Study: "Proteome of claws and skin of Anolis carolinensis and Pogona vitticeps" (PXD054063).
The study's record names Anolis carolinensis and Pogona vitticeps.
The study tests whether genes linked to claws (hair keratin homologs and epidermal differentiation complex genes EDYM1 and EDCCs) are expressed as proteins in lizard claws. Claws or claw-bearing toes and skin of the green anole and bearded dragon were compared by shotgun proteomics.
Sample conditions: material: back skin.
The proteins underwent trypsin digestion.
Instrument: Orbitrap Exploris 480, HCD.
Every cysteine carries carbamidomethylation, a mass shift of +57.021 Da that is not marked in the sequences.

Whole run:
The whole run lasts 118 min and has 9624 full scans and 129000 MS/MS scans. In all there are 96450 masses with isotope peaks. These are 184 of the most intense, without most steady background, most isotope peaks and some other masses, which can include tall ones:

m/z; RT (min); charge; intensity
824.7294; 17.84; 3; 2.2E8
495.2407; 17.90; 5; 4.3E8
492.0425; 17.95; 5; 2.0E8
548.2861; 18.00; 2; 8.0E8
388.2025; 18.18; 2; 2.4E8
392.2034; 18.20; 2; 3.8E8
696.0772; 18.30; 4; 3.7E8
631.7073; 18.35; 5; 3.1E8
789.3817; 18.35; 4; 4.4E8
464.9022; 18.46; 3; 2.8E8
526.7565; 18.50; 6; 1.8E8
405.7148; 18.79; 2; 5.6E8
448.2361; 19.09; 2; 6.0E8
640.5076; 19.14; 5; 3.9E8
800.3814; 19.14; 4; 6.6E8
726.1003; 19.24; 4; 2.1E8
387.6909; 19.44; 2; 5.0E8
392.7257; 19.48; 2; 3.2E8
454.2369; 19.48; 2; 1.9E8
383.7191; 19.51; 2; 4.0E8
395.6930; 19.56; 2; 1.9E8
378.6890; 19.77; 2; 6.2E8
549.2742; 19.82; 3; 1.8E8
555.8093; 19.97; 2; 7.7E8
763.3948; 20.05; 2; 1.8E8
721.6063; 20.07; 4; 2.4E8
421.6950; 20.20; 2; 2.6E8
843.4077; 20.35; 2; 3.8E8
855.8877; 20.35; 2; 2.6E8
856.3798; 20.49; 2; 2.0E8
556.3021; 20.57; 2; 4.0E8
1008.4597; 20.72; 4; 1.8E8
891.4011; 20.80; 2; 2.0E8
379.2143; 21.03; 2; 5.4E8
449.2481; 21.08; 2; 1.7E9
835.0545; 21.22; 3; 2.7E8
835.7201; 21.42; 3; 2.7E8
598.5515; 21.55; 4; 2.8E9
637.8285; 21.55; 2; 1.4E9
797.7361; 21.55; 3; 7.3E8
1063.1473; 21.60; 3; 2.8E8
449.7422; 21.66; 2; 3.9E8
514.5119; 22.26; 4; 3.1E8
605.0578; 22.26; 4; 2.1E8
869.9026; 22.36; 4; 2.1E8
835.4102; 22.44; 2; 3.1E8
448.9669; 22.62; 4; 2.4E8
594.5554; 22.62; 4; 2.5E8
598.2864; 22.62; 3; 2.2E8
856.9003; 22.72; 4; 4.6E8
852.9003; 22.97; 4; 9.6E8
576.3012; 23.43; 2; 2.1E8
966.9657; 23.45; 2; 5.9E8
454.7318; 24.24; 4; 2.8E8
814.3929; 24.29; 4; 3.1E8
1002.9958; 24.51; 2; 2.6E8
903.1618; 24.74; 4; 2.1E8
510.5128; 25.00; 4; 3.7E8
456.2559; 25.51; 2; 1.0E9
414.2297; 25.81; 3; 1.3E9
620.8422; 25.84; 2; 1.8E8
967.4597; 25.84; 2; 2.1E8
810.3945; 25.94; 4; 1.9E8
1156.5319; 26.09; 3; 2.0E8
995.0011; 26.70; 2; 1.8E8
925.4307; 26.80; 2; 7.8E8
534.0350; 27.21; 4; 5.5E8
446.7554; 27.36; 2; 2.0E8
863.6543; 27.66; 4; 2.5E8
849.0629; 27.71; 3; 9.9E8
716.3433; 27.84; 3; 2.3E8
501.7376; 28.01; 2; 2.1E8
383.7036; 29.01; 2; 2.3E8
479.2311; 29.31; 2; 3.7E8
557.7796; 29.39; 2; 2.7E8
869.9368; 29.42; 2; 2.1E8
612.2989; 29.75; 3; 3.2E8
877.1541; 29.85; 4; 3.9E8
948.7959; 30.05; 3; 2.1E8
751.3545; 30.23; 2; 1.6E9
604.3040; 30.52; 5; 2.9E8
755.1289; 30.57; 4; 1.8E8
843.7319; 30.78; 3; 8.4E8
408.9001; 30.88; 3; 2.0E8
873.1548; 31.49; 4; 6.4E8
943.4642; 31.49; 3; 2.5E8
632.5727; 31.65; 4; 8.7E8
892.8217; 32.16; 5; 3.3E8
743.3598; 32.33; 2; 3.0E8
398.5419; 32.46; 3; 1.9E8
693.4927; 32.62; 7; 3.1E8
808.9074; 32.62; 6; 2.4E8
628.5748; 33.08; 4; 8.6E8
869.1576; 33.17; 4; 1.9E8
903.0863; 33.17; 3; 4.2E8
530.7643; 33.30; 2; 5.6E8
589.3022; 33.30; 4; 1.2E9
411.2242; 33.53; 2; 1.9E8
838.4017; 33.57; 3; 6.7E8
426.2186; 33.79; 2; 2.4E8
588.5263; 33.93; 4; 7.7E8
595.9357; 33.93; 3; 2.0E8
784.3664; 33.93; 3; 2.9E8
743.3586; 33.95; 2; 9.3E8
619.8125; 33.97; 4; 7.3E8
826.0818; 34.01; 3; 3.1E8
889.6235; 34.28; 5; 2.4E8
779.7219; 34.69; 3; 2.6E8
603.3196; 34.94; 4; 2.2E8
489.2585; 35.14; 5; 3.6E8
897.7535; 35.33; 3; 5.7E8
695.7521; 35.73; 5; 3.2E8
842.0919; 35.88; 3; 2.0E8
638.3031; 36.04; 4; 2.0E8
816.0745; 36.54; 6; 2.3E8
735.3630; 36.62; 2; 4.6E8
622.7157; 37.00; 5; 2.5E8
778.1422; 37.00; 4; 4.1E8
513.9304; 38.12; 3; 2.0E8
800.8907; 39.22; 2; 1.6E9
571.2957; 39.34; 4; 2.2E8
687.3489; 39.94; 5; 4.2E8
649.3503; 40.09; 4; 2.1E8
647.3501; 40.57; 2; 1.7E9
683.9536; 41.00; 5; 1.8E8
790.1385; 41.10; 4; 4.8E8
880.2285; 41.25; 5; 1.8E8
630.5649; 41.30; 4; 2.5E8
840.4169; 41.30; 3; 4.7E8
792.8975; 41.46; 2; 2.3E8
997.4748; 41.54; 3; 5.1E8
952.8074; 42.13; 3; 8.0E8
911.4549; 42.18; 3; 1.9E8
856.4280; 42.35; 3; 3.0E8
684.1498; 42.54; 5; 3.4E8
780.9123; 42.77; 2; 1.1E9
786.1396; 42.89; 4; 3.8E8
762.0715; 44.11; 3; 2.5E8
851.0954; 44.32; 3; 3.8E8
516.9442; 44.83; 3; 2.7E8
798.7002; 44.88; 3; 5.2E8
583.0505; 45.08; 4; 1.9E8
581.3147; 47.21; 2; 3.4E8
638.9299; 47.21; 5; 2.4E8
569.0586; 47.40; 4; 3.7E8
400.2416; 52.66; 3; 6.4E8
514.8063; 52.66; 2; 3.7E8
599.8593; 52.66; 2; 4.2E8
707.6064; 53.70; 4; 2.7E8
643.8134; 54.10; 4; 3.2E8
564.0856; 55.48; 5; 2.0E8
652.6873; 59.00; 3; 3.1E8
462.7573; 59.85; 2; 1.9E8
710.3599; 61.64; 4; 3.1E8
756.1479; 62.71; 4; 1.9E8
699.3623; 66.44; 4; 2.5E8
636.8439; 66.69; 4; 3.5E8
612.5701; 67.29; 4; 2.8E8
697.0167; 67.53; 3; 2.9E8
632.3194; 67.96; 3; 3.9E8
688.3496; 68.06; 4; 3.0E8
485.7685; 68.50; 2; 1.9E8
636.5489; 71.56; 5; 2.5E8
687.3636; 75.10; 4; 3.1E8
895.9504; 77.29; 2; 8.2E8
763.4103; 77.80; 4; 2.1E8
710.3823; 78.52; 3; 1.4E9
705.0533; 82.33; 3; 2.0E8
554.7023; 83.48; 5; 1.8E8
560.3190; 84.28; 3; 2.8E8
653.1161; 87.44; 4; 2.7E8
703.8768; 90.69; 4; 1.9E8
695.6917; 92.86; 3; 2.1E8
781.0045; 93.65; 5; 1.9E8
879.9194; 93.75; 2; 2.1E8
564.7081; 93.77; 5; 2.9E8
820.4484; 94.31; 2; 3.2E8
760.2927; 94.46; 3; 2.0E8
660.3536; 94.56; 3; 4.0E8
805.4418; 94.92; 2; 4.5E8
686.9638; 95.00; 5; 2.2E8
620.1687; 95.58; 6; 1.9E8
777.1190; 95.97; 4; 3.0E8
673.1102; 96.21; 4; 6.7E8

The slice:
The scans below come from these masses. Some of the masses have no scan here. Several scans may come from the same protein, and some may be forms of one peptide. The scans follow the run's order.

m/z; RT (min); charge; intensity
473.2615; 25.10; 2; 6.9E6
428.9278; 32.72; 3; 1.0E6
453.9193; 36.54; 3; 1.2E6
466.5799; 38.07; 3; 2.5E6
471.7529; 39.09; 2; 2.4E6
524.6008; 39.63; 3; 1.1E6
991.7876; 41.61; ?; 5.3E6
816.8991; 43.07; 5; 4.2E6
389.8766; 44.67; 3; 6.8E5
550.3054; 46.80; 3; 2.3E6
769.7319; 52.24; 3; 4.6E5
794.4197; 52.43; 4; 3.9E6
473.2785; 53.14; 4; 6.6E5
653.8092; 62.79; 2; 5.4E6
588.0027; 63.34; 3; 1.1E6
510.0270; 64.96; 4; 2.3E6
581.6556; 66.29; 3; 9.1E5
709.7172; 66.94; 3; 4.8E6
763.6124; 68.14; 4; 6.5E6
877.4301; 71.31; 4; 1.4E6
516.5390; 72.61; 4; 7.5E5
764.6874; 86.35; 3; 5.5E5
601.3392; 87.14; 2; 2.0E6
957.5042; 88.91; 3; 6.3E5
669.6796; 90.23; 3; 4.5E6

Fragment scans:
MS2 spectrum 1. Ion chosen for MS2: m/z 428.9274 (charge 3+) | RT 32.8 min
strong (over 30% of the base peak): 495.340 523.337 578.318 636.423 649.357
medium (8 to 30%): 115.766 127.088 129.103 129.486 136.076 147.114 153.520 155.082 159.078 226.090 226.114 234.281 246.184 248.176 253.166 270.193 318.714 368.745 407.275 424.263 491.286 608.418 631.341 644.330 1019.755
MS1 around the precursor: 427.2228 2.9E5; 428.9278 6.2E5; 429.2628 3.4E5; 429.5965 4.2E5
Assigned peaks: b5 at 523.337, y6 at 578.318, y7 at 649.357, a5 at 495.340, b6 at 636.423, y5 at 491.286, y1-H2O at 129.103, y7-H2O at 631.341, b4 at 424.263, y1 at 147.114, int(PG) at 155.082, b6(2+) at 318.714, b2-NH3 at 253.166, b2-NH3(2+) at 127.088, b2 at 270.193, int(AS) at 159.078, y2 at 246.184
Proposed sequence: LRPGVLASGSTVK
ID confidence: 0.99
From: Basement membrane-specific heparan sulfate proteoglycan core protein isoform X1 (HSPG2, A0ABM5EK37)

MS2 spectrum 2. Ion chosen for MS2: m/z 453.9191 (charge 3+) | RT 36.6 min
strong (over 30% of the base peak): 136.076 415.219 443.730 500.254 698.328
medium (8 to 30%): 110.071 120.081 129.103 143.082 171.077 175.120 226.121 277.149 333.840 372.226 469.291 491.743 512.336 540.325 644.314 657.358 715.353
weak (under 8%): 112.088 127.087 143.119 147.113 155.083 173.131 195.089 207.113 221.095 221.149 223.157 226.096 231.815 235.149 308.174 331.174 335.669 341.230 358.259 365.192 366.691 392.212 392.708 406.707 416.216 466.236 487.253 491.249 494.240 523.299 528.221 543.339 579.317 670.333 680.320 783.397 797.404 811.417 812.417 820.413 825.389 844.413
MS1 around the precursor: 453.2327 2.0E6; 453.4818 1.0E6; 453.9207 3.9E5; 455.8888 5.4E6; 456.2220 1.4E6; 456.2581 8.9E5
Assigned peaks: imm(Y) at 136.076, y3 at 372.226, b5 at 540.325, y6 at 657.358, b4 at 469.291, y1-H2O at 129.103, b3 at 341.230, b4(2+) at 235.149, y7 at 820.413, y4 at 487.253, b5-NH3 at 523.299, imm(R-NH3) at 112.088, y1 at 147.113
Proposed sequence: RALQAYGLDPQK
ID confidence: 0.99
From: Serine hydroxymethyltransferase (SHMT1, A0A6J0VBR0)

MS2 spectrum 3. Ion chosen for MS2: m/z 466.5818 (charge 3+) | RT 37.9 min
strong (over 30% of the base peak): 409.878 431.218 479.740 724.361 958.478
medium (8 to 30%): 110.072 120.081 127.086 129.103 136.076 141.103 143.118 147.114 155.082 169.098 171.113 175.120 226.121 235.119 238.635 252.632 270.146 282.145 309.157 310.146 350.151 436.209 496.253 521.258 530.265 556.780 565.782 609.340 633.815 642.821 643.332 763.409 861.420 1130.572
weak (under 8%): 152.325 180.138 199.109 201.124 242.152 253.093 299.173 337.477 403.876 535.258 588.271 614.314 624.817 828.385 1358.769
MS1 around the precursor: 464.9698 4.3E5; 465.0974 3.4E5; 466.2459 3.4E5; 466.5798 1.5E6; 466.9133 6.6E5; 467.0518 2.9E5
Assigned peaks: y8 at 958.478, y8(2+) at 479.740, y7(2+) at 431.218, y6 at 724.361, y11(3+) at 409.878, int(GP-CO) at 127.086, y5 at 609.340, y12(2+) at 642.821, b2 at 171.113, y4 at 496.253, imm(H) at 110.072, int(GP) at 155.082, y9(2+) at 530.265, y1 at 175.120, y7 at 861.420, int(PA-CO) at 141.103, y12-H2O(2+) at 633.815, a2 at 143.118, int(PA) at 169.098, int(GPA) at 226.121, imm(Y) at 136.076, y10 at 1130.572, int(PH) at 235.119, y9-H2O(2+) at 521.258, y10-H2O(2+) at 556.780, y10(2+) at 565.782, int(PAT) at 270.146, int(HD) at 253.093, y11(2+) at 614.314, int(TP) at 199.109
Proposed sequence: IGPATPHDLGTYR
ID confidence: 0.99
From: Basement membrane-specific heparan sulfate proteoglycan core protein isoform X1 (HSPG2, A0ABM5EK37)

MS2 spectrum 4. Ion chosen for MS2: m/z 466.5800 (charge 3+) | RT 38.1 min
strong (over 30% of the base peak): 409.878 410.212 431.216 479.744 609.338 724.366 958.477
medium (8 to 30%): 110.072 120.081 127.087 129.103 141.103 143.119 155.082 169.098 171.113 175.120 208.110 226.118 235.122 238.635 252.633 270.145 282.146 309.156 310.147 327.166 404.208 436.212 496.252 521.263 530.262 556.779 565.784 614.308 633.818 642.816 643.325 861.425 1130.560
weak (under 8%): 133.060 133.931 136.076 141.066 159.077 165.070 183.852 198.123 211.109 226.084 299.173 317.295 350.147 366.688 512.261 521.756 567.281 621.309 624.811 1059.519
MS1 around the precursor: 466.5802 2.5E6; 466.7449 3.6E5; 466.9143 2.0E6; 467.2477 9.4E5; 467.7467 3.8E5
Same precursor as scan 3 and at about the same time. The peaks in common include scan 3's y8, y8(2+), y9(2+), y10, y10(2+), y11(2+), y11(3+) and y12(2+).
Assigned peaks: y8 at 958.477, y8(2+) at 479.744, y7(2+) at 431.216, y6 at 724.366, y11(3+) isotope at 410.212, y5 at 609.338, y11(3+) at 409.878, int(GP-CO) at 127.087, int(GPA) at 226.118, y4 at 496.252, int(GP) at 155.082, y12(2+) at 642.816, y7 at 861.425, int(PA) at 169.098, int(PH) at 235.122, b2 at 171.113, imm(H) at 110.072, y1 at 175.120, y9-H2O(2+) at 521.263, y10(2+) at 565.784, y10-H2O(2+) at 556.779, y11(2+) at 614.308, int(GPAT) at 327.166, int(PAT) at 270.145, int(PA-CO) at 141.103, y12-H2O(2+) at 633.818, y10 at 1130.560, y9(2+) at 530.262, a2 at 143.119, int(GT) at 159.077, int(GT-H2O) at 141.066, imm(Y) at 136.076, y9-NH3(2+) at 521.756, y9 at 1059.519, int(PHD) at 350.147
Proposed sequence: IGPATPHDLGTYR
ID confidence: 0.99
From: Basement membrane-specific heparan sulfate proteoglycan core protein isoform X1 (HSPG2, A0ABM5EK37)

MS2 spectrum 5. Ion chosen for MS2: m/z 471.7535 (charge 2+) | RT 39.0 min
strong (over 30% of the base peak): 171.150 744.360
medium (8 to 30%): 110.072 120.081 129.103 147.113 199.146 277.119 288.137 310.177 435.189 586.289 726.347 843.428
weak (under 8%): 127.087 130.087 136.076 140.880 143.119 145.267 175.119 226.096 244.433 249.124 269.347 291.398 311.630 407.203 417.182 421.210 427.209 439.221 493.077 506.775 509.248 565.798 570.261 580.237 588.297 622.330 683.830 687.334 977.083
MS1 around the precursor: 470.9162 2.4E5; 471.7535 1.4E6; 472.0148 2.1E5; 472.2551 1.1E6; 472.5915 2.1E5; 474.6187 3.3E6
Assigned peaks: a2 at 171.150, y6 at 744.360, y2 at 310.177, b2 at 199.146, imm(F) at 120.081, y1-H2O at 129.103, y7 at 843.428, y1 at 147.113, int(GTFE) at 435.189, int(FE) at 277.119, y4 at 586.289, y6-H2O at 726.347, y3-H2O at 421.210, y3 at 439.221, imm(Y) at 136.076, y1-NH3 at 130.087, y5 at 687.334, int(TF) at 249.124
Proposed sequence: VVGTFEYK
ID confidence: 0.99
From: Angiotensinogen (AGT, A0ABM5FWP4)

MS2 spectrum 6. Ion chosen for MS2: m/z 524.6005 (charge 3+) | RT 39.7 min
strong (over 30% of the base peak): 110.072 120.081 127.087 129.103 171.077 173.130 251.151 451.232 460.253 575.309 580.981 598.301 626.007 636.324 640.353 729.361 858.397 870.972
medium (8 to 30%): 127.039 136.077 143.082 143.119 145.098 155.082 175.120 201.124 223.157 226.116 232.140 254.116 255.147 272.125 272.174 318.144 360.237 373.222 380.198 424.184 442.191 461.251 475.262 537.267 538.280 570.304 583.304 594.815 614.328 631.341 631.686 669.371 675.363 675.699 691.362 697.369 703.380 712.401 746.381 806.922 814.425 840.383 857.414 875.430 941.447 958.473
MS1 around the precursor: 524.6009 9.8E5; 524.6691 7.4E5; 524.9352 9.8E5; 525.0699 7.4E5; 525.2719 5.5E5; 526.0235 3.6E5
Assigned peaks: b5 at 598.301, imm(F) at 120.081, y4 at 460.253, imm(H) at 110.072, b4 at 451.232, y6-NH3 at 729.361, y7-NH3 at 858.397, b2 at 251.151, b6 at 697.369, y1 at 175.120, a5 at 570.304, y6 at 746.381, y5-NH3 at 614.328, y7 at 875.430, y2-NH3 at 255.147, a2 at 223.157, a6 at 669.371, y2 at 272.174, b3 at 380.198, y3 at 373.222, b4(2+) at 226.116, b8 at 941.447, y7-H2O at 857.414
Proposed sequence: HIEAFVEDK(carb)STPR
ID confidence: 0.90
From: Angiotensinogen (AGT, A0ABM5FWP4)

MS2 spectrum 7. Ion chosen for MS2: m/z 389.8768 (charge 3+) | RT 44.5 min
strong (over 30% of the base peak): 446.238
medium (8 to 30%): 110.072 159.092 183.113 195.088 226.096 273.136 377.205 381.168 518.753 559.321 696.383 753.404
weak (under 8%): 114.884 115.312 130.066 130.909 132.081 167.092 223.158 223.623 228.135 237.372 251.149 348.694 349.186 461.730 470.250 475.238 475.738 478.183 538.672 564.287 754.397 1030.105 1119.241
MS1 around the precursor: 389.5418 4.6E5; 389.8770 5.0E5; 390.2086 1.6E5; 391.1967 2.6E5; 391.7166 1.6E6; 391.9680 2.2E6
Assigned peaks: y4 at 446.238, y5 at 559.321, y7 at 753.404, imm(H) at 110.072, y7(2+) at 377.205, int(WGH) at 381.168, y6 at 696.383, int(GH) at 195.088, imm(W) at 159.092, y9-NH3(2+) at 518.753, y4(2+) at 223.623, y3 at 349.186, int(HI-CO) at 223.158, y8(2+) at 470.250, y8-NH3(2+) at 461.730, b2 at 228.135, y6(2+) at 348.694, int(HI) at 251.149, int(GH-CO) at 167.092
Proposed sequence: LNWGHIPSSR via the M+1 peak
ID confidence: 0.99
From: Basement membrane-specific heparan sulfate proteoglycan core protein isoform X1 (HSPG2, A0ABM5EK37)

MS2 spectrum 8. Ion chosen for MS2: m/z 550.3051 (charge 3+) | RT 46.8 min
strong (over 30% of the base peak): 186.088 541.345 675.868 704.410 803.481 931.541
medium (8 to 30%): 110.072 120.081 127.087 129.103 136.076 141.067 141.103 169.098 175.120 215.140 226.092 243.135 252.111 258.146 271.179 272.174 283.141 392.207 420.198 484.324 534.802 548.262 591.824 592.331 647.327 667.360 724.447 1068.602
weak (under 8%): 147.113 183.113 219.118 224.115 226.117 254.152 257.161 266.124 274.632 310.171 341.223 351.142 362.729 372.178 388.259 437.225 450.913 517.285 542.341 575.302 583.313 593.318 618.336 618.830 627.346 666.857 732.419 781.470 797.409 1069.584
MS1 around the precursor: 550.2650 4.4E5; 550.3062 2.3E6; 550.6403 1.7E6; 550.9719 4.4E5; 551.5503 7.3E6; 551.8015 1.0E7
Assigned peaks: y12(2+) at 675.868, b3 at 186.088, y6 at 704.410, y7 at 803.481, y5 at 541.345, y8 at 931.541, y5(2+) at 271.179, y12-NH3(2+) at 667.360, y9(2+) at 534.802, y1 at 175.120, imm(H) at 110.072, int(PANHQV) at 647.327, int(PANHQ) at 548.262, int(PAN) at 283.141, int(PANH) at 420.198, y9 at 1068.602, imm(Y) at 136.076, int(NH) at 252.111, y4 at 484.324, int(PA) at 169.098, y10(2+) isotope at 592.331, y10(2+) at 591.824, int(PA-CO) at 141.103, y11(2+) at 627.346, y11-NH3(2+) at 618.830, int(GPV) at 254.152, int(HQ) at 266.124, y10-NH3(2+) at 583.313, int(NH-CO) at 224.115, y13(2+) at 732.419
Proposed sequence: GGALPANHQVYGPVLR
ID confidence: 0.99
From: Basement membrane-specific heparan sulfate proteoglycan core protein isoform X1 (HSPG2, A0ABM5EK37)

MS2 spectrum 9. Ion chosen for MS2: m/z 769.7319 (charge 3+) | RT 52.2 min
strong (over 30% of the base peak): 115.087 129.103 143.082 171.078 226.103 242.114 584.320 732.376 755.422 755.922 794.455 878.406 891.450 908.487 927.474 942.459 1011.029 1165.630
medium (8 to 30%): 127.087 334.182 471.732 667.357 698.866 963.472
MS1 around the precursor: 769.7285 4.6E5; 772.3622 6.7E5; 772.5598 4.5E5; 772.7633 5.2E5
Assigned peaks: y19(2+) at 1011.029, b2 at 143.082, y5 at 584.320, y9 at 908.487, y16(2+) at 891.450, a2 at 115.087, y7 at 794.455, y11 at 1165.630, y13-NH3(2+) at 732.376, int(GSP) at 242.114
Proposed sequence: AAGSPAATVTWEKEGGPLPPQSR
ID confidence: 0.90
From: Basement membrane-specific heparan sulfate proteoglycan core protein isoform X1 (HSPG2, A0ABM5EK37)

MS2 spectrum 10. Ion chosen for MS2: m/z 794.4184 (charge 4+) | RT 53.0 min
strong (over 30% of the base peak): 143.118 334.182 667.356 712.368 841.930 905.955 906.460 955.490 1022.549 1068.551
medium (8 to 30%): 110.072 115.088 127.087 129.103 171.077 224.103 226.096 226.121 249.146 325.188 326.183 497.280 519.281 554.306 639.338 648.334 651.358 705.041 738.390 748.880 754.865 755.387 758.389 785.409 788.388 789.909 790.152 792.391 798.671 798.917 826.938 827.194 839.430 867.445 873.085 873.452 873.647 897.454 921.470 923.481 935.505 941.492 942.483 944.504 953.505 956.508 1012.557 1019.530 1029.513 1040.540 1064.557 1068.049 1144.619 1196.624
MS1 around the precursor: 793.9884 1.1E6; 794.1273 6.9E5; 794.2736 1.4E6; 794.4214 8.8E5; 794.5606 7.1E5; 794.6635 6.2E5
Assigned peaks: y16(2+) isotope at 906.460, y16(2+) at 905.955, y19(3+) at 712.368, y15(2+) at 841.930, y17(2+) at 955.490, b10-H2O at 1022.549, y19(2+) isotope at 1068.551, y14(2+) at 792.391, b10 at 1040.540, y19(2+) at 1068.049, precursor-NH3(4+) at 790.152, imm(H) at 110.072, precursor-H2O(4+) at 789.909, b9 at 941.492, b9-H2O at 923.481, y13(2+) at 748.880, y8-NH3 at 867.445, y18(2+) at 1019.530, y5 at 519.281, b14-NH3(2+) at 738.390, a10 at 1012.557, y6 at 648.334, y16-NH3(2+) at 897.454, y22(2+) at 1196.624, int(VPQ) at 325.188
Proposed sequence: AFLQVHSASVPQVQVSPERTEVHEGSTVR
ID confidence: 0.90
From: Basement membrane-specific heparan sulfate proteoglycan core protein isoform X1 (HSPG2, A0ABM5EK37)

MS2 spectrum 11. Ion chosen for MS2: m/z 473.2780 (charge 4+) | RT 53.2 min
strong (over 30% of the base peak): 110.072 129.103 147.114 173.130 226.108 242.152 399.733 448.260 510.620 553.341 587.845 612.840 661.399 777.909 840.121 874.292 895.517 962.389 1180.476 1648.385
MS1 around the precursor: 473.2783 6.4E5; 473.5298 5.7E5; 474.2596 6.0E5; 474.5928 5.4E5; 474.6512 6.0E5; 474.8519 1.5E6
Assigned peaks: y8(2+) at 448.260, y11(2+) at 612.840, y1-H2O at 129.103, y8 at 895.517, y7(2+) at 399.733, y6 at 661.399, y1 at 147.114, b5 at 553.341, b2 at 242.152, imm(H) at 110.072
Proposed sequence: LQTPIISIEPHSTAVRK
ID confidence: 0.90
From: Basement membrane-specific heparan sulfate proteoglycan core protein isoform X1 (HSPG2, A0ABM5EK37)

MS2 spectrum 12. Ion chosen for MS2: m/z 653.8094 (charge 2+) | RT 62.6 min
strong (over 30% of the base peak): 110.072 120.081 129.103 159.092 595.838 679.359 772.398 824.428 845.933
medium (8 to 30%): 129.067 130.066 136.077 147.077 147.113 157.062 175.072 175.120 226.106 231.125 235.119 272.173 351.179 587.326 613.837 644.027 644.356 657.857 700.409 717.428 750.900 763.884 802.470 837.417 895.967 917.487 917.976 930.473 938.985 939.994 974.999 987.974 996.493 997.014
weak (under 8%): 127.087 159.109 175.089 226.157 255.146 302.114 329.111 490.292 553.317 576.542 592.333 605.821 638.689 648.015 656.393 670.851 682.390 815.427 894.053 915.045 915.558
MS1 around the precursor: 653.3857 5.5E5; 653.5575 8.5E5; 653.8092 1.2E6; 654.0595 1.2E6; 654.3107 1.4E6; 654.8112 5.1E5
Assigned peaks: no assignments
Proposed sequence: not identified

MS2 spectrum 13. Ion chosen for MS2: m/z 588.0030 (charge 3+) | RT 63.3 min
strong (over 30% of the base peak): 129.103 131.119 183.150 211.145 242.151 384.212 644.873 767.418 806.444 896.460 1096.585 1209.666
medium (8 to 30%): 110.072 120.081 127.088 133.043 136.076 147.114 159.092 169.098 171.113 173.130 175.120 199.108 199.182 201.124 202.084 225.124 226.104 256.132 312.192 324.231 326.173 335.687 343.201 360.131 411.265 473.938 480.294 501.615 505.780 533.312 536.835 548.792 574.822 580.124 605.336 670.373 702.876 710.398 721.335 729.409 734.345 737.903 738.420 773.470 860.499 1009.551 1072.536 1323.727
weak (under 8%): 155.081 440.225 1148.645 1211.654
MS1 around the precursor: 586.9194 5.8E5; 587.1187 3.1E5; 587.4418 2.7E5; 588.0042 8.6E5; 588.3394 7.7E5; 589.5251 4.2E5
Against scan 11, this peptide measures about 128.10 Da lighter. Shared peaks include that scan's b2. Shifted by that mass, divided by the ion's charge: that scan's y6 to 533.312 (y5 here), y7(2+) to 335.687 (y6(2+) here), y8 to 767.418 (y7 here), y8(2+) to 384.212 (y7(2+) here), y11(2+) to 548.792 (y10(2+) here).
Assigned peaks: y7 at 767.418, y10 at 1096.585, b2 at 242.151, y8 at 896.460, int(PI-CO) at 183.150, y7(2+) at 384.212, y11 at 1209.666, int(PI) at 211.145, y1 at 175.120, y9 at 1009.551, imm(H) at 110.072, y13(2+) at 710.398, y11(2+) at 605.336, y5 at 533.312, b2-NH3 at 225.124, int(IS-CO) at 173.130, y10(2+) at 548.792, int(TP) at 199.108, b3 at 343.201, int(TPI) at 312.192, int(IS) at 201.124, int(PII) at 324.231, int(AV) at 171.113, int(PIIS) at 411.265, y6 at 670.373, y6(2+) at 335.687, b3-NH3 at 326.173, y13(3+) at 473.938, y8-NH3(2+) at 440.225
Proposed sequence: LQTPIISIEPHSTAVR
ID confidence: 0.99
From: Basement membrane-specific heparan sulfate proteoglycan core protein isoform X1 (HSPG2, A0ABM5EK37)

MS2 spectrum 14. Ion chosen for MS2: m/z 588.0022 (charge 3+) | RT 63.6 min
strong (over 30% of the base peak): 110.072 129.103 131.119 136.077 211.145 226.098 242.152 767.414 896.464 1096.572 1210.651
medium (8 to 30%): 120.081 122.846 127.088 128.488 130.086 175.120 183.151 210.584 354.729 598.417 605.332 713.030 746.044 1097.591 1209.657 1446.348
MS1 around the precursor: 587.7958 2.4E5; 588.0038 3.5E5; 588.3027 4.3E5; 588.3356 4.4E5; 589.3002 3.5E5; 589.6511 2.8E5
Same precursor as scan 13 and at about the same time. The peaks in common include that scan's b2, y1, y7, y8, y10, y11 and y11(2+).
Assigned peaks: b2 at 242.152, y7 at 767.414, y10 at 1096.572, imm(H) at 110.072, y11 isotope at 1210.651, y8 at 896.464, y11(2+) at 605.332, y11 at 1209.657, y1 at 175.120
Proposed sequence: LQTPIISIEPHSTAVR
ID confidence: 0.90
From: Basement membrane-specific heparan sulfate proteoglycan core protein isoform X1 (HSPG2, A0ABM5EK37)

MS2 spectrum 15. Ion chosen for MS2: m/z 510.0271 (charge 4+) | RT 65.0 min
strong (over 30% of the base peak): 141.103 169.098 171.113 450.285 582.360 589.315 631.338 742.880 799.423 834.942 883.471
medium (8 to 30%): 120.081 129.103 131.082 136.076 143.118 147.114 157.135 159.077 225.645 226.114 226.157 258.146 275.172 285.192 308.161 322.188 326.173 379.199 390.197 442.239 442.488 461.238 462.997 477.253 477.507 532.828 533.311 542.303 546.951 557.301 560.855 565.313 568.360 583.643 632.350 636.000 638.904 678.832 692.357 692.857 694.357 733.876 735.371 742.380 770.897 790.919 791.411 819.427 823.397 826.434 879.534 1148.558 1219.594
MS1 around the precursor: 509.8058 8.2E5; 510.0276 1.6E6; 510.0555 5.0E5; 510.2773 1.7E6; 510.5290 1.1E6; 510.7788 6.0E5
Assigned peaks: y13(2+) at 799.423, y14(2+) at 834.942, y15(3+) at 589.315, y12(2+) at 742.880, y3 at 450.285, b2 at 171.113, int(PA) at 169.098, int(PA-CO) at 141.103, y15(2+) at 883.471, y1-H2O at 129.103, y15(4+) isotope at 442.488, y3(2+) at 225.645, y5 at 694.357, a2 at 143.118, y15(4+) at 442.239, y4 at 565.313, y6 at 823.397, y14-NH3(2+) at 826.434, int(GT) at 159.077, y11(2+) isotope at 692.857, y11(2+) at 692.357, b11-H2O(2+) at 542.303, y1 at 147.114, imm(F) at 120.081, y12-H2O(2+) at 733.876, int(GT-CO) at 131.082
Proposed sequence: LGTPALTSRGFLEEDFRK
ID confidence: 0.99
From: Serine hydroxymethyltransferase (SHMT1, A0A6J0VBR0)

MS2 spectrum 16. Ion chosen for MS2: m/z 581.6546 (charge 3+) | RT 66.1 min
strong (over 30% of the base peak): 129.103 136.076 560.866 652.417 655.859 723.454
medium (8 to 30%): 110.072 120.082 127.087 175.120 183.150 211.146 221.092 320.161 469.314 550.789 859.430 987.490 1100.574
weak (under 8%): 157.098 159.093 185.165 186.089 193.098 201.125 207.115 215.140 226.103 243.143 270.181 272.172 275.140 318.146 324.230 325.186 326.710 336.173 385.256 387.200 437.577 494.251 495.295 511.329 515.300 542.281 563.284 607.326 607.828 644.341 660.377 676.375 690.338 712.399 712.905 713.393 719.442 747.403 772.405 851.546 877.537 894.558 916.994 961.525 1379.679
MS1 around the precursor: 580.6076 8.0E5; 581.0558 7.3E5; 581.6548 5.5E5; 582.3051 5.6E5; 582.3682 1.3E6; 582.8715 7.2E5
Assigned peaks: y11(2+) at 655.859, imm(Y) at 136.076, b2 at 221.092, b3 at 320.161, y7 at 859.430, y8 at 987.490, y9 at 1100.574, y1 at 175.120, y9(2+) at 550.789, y3 at 387.200, y8(2+) at 494.251, int(LPL) at 324.230, y4 at 515.300, y6 at 772.405, a2 at 193.098, y10(2+) isotope at 607.828, y9-NH3(2+) at 542.281, y10(2+) at 607.326, y12(2+) isotope at 712.905, y5 at 644.341, y12(2+) at 712.399, int(GVL) at 270.181
Proposed sequence: YGVLPLIQSQEKPDR
ID confidence: 0.99
From: Aspartate--tRNA ligase, cytoplasmic (DARS1, A0A6J0SJV2)

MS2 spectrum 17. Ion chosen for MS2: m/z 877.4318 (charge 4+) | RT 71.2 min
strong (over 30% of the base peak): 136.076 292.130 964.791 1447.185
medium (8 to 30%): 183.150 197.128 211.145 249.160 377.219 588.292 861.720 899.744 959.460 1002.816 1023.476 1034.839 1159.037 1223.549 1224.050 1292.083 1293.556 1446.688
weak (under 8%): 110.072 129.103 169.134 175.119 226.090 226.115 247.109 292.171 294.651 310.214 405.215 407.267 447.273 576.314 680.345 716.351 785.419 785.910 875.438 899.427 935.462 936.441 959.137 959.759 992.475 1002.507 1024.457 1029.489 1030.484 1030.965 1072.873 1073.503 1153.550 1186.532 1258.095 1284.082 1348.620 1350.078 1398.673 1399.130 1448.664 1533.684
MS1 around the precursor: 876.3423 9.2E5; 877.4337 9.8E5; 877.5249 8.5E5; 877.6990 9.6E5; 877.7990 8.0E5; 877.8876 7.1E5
Assigned peaks: imm(Y) at 136.076, b3 at 292.130, y25(3+) at 964.791, y25(2+) isotope at 1447.185, y5 at 588.292, int(IP-CO) at 183.150, y25(2+) at 1446.688, y21(2+) isotope at 1224.050, y27(3+) at 1034.839, y22(2+) at 1292.083, a4 at 377.219, y20(2+) at 1159.037, int(IP) at 211.145, y21(2+) at 1223.549, int(PV) at 197.128, y9 at 1023.476, y22(3+) at 861.720, int(IPV) at 310.214, b4 at 405.215, y23(2+) at 1348.620, y17(2+) at 1030.484, y8 at 936.441, y13 at 1533.684, y23(3+) at 899.427, imm(H) at 110.072, int(PV-CO) at 169.134, y6 at 716.351, y10 at 1186.532, int(PIPV) at 407.267, int(PVIH) at 447.273, y5(2+) at 294.651, y1 at 175.119, int(PVIHE) at 576.314
Proposed sequence: AGYIPIPVIHEGAENRQQPSYYSGYQPGMQR
ID confidence: 0.99
From: BAG family molecular chaperone regulator 3 (BAG3, A0A6J0T4C0)

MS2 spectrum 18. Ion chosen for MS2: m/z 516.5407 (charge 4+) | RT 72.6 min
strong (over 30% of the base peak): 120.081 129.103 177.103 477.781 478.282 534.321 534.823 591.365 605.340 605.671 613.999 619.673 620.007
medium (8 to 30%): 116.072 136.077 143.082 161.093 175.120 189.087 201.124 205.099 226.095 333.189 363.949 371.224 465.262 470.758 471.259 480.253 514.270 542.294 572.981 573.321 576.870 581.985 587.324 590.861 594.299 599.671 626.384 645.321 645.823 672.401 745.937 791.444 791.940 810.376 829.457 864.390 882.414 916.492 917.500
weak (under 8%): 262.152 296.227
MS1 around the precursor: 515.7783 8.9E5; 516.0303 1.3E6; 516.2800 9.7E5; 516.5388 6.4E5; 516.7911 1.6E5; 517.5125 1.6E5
Assigned peaks: imm(F) at 120.081, b8(2+) isotope at 478.282, b8(2+) at 477.781, b9(2+) isotope at 534.823, b9(2+) at 534.321, b10(2+) isotope at 591.365, b10(2+) at 590.861, y5 at 594.299, y1 at 175.120, y7 at 810.376, b11(2+) at 626.384, y3 at 333.189, y8-NH3 at 864.390, b14(2+) isotope at 791.940, b14(2+) at 791.444, y4 at 480.253, y2 at 262.152
Proposed sequence: RRQTLGLELIASENFASR via the M+2 peak
ID confidence: 0.99
From: Serine hydroxymethyltransferase (SHMT1, A0A6J0VBR0)

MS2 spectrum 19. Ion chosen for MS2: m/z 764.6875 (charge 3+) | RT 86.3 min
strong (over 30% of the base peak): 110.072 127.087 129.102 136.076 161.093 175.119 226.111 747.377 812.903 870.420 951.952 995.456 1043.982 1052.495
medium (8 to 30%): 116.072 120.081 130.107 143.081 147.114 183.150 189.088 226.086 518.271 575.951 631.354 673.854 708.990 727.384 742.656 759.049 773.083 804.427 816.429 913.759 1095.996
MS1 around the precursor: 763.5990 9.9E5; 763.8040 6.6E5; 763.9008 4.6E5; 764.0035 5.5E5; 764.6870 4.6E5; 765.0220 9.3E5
Assigned peaks: y15(2+) at 870.420, y16(2+) at 951.952, y14(2+) at 812.903, b18(2+) at 995.456, y18(2+) at 1052.495, y18-NH3(2+) at 1043.982, a2 at 161.093, y1 at 175.119, y13(2+) at 747.377, imm(Y) at 136.076, imm(F) at 120.081, b2 at 189.088, y6 at 631.354, y19(2+) at 1095.996, y12(2+) at 673.854, y5 at 518.271
Proposed sequence: TSNSYDMFMRGEEILSGAQR
ID confidence: 0.99
From: Aspartate--tRNA ligase, cytoplasmic (DARS1, A0A6J0SJV2)

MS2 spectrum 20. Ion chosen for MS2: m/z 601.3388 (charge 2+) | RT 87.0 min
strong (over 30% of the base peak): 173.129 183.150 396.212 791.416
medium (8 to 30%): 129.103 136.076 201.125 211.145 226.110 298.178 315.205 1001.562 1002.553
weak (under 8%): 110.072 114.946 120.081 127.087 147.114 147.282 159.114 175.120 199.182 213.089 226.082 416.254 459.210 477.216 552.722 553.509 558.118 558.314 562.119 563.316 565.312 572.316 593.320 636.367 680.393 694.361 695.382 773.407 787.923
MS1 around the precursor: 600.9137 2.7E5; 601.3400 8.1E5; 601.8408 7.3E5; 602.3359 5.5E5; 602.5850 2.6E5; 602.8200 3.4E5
Assigned peaks: y7 at 791.416, int(LP-CO) at 183.150, a2 at 173.129, y7(2+) at 396.212, int(LP) at 211.145, y1-H2O at 129.103, y3 at 315.205, y9 at 1001.562, b2 at 201.125, b3 at 298.178, y7-H2O at 773.407, imm(F) at 120.081, y1 at 147.114, y5 at 563.316, y4 at 416.254, int(PMFT) at 477.216, y6 at 694.361
Proposed sequence: SLPLPMFTPAK
ID confidence: 0.99
From: Telethonin (TCAP, A0A6J0U2X3)

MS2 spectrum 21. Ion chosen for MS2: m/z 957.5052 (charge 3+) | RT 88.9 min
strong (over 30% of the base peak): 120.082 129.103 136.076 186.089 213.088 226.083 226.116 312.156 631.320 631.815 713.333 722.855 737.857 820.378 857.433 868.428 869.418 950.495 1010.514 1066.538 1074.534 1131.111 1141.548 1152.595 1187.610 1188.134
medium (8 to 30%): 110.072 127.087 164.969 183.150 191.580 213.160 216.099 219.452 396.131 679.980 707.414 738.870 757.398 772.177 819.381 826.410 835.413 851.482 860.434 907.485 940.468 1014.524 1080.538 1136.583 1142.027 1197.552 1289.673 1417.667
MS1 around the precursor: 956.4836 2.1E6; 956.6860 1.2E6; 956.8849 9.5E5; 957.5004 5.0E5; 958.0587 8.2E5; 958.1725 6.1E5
Assigned peaks: imm(F) at 120.082, b19(2+) at 1010.514, b23(2+) at 1187.610, y21(2+) at 1074.534, int(PDV) at 312.156, y12 at 1152.595, b2 at 186.089, y9 at 851.482, y7 at 707.414, y13 at 1289.673, imm(H) at 110.072, y15-H2O(2+) at 757.398
Proposed sequence: GQPDVLLQGNGIFLEHTAEGSPLPGAPR
ID confidence: 0.90
From: Basement membrane-specific heparan sulfate proteoglycan core protein isoform X1 (HSPG2, A0ABM5EK37)

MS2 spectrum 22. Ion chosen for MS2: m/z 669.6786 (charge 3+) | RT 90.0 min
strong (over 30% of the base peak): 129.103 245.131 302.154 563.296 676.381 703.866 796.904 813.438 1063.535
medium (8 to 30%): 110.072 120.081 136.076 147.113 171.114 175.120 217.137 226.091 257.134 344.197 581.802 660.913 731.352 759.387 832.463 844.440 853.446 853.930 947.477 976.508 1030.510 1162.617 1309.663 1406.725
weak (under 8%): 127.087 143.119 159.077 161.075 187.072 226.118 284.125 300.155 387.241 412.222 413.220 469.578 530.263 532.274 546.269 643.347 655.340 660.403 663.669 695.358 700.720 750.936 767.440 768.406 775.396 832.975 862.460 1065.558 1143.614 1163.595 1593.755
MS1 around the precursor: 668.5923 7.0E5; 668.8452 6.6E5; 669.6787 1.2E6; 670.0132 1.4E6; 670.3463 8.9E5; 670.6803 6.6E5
Assigned peaks: y11(2+) at 703.866, y4 at 563.296, y8 at 1063.535, b3 at 302.154, y6 at 813.438, y13(2+) at 796.904, int(ML) at 245.131, y5 at 676.381, y11 at 1406.725, int(ML-CO) at 217.137, b2 at 171.114, y14(2+) at 853.446, y9 at 1162.617, y7 at 976.508, y9(2+) at 581.802, imm(F) at 120.081, y1 at 175.120, int(PFV) at 344.197, imm(Y) at 136.076, y12-H2O(2+) at 759.387, y14-H2O(2+) at 844.440, y10 at 1309.663, y16(2+) at 947.477, int(PFVSYH) at 731.352, imm(H) at 110.072, y10(2+) at 655.340, a2 at 143.119, y4-NH3 at 546.269, y8(2+) at 532.274, int(LGE) at 300.155, int(GE) at 187.072, int(GE-CO) at 159.077, precursor-H2O(3+) at 663.669, int(GEP) at 284.125, y11-NH3(2+) at 695.358
Proposed sequence: LGMLGEPFVSYHLPYQR
ID confidence: 0.99
From: Telethonin (TCAP, A0A6J0U2X3)

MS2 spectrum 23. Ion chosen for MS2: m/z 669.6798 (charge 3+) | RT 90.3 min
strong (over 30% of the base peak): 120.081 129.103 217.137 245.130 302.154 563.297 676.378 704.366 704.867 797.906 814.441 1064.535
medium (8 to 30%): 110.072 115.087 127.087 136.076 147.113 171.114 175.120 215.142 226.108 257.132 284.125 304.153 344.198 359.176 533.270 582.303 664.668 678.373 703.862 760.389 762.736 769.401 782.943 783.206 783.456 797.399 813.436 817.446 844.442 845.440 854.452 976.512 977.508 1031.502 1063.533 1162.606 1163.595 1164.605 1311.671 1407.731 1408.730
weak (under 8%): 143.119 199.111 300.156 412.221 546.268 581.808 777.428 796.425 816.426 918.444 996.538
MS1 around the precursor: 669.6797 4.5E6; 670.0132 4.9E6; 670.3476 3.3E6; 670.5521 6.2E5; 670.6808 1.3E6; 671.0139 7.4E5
The same precursor as scan 22 and at about the same time. Shared peaks include scan 22's y4, y5, y6, y7, y8, y9, y9(2+) and y11(2+).
Assigned peaks: y4 at 563.297, imm(F) at 120.081, b3 at 302.154, y5 at 676.378, y11(2+) at 703.862, y6 at 813.436, b2 at 171.114, y8 at 1063.533, y1 at 175.120, imm(Y) at 136.076, imm(H) at 110.072, int(PFV) at 344.198, y7 at 976.512, y9 at 1162.606, int(GMLG) at 359.176, y14-H2O(2+) at 844.442, int(GEP) at 284.125, y6-NH3 at 796.425, int(LGE) at 300.156, y9(2+) at 581.808, y4-NH3 at 546.268, a2 at 143.119
Proposed sequence: LGMLGEPFVSYHLPYQR
ID confidence: 0.99
From: Telethonin (TCAP, A0A6J0U2X3)

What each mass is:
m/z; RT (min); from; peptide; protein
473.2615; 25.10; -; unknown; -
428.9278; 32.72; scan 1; LRPGVLASGSTVK; HSPG2
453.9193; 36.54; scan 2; RALQAYGLDPQK; SHMT1
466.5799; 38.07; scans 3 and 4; IGPATPHDLGTYR; HSPG2
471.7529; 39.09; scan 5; VVGTFEYK; AGT
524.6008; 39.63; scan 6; HIEAFVEDK(carb)STPR; AGT
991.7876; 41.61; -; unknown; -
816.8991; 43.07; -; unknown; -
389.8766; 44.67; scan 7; LNWGHIPSSR via the M+1 peak; HSPG2
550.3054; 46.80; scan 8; GGALPANHQVYGPVLR; HSPG2
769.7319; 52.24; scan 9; AAGSPAATVTWEKEGGPLPPQSR; HSPG2
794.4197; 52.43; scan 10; AFLQVHSASVPQVQVSPERTEVHEGSTVR; HSPG2
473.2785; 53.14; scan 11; LQTPIISIEPHSTAVRK; HSPG2
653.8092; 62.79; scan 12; unknown; -
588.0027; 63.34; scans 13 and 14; LQTPIISIEPHSTAVR; HSPG2
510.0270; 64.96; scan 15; LGTPALTSRGFLEEDFRK; SHMT1
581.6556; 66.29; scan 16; YGVLPLIQSQEKPDR; DARS1
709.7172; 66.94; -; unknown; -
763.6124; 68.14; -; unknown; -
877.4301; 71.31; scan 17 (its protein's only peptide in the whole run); AGYIPIPVIHEGAENRQQPSYYSGYQPGMQR; BAG3 (rests on one peptide)
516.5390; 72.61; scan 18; RRQTLGLELIASENFASR via the M+2 peak; SHMT1
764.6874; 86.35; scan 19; TSNSYDMFMRGEEILSGAQR; DARS1
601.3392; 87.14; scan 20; SLPLPMFTPAK; TCAP
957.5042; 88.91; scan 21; GQPDVLLQGNGIFLEHTAEGSPLPGAPR; HSPG2
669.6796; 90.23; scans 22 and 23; LGMLGEPFVSYHLPYQR; TCAP

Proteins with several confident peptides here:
- Scans 1, 3, 4, 7, 8, 9, 10, 11, 13, 14 and 21: 9 peptides of Basement membrane-specific heparan sulfate proteoglycan core protein isoform X1 (HSPG2, A0ABM5EK37). These scans cover residues 545-554, 1131-1158, 2260-2288, 2293-2315, 2402-2417, 2939-2955, 3270-3282 and 3437-3449 of its 4306 residues.
- Scans 2, 15 and 18: 3 peptides of Serine hydroxymethyltransferase (SHMT1, A0A6J0VBR0). These scans cover residues 47-64, 104-115 and 408-425 of its 489 residues.
- Scans 5 and 6: 2 peptides of Angiotensinogen (AGT, A0ABM5FWP4). These scans cover residues 221-233 and 286-293 of its 454 residues.
- Scans 16 and 19: 2 peptides of Aspartate--tRNA ligase, cytoplasmic (DARS1, A0A6J0SJV2). These scans cover residues 31-45 and 414-433 of its 503 residues.
- Scans 20, 22 and 23: 2 peptides of Telethonin (TCAP, A0A6J0U2X3). These scans cover residues 84-111 of its 180 residues.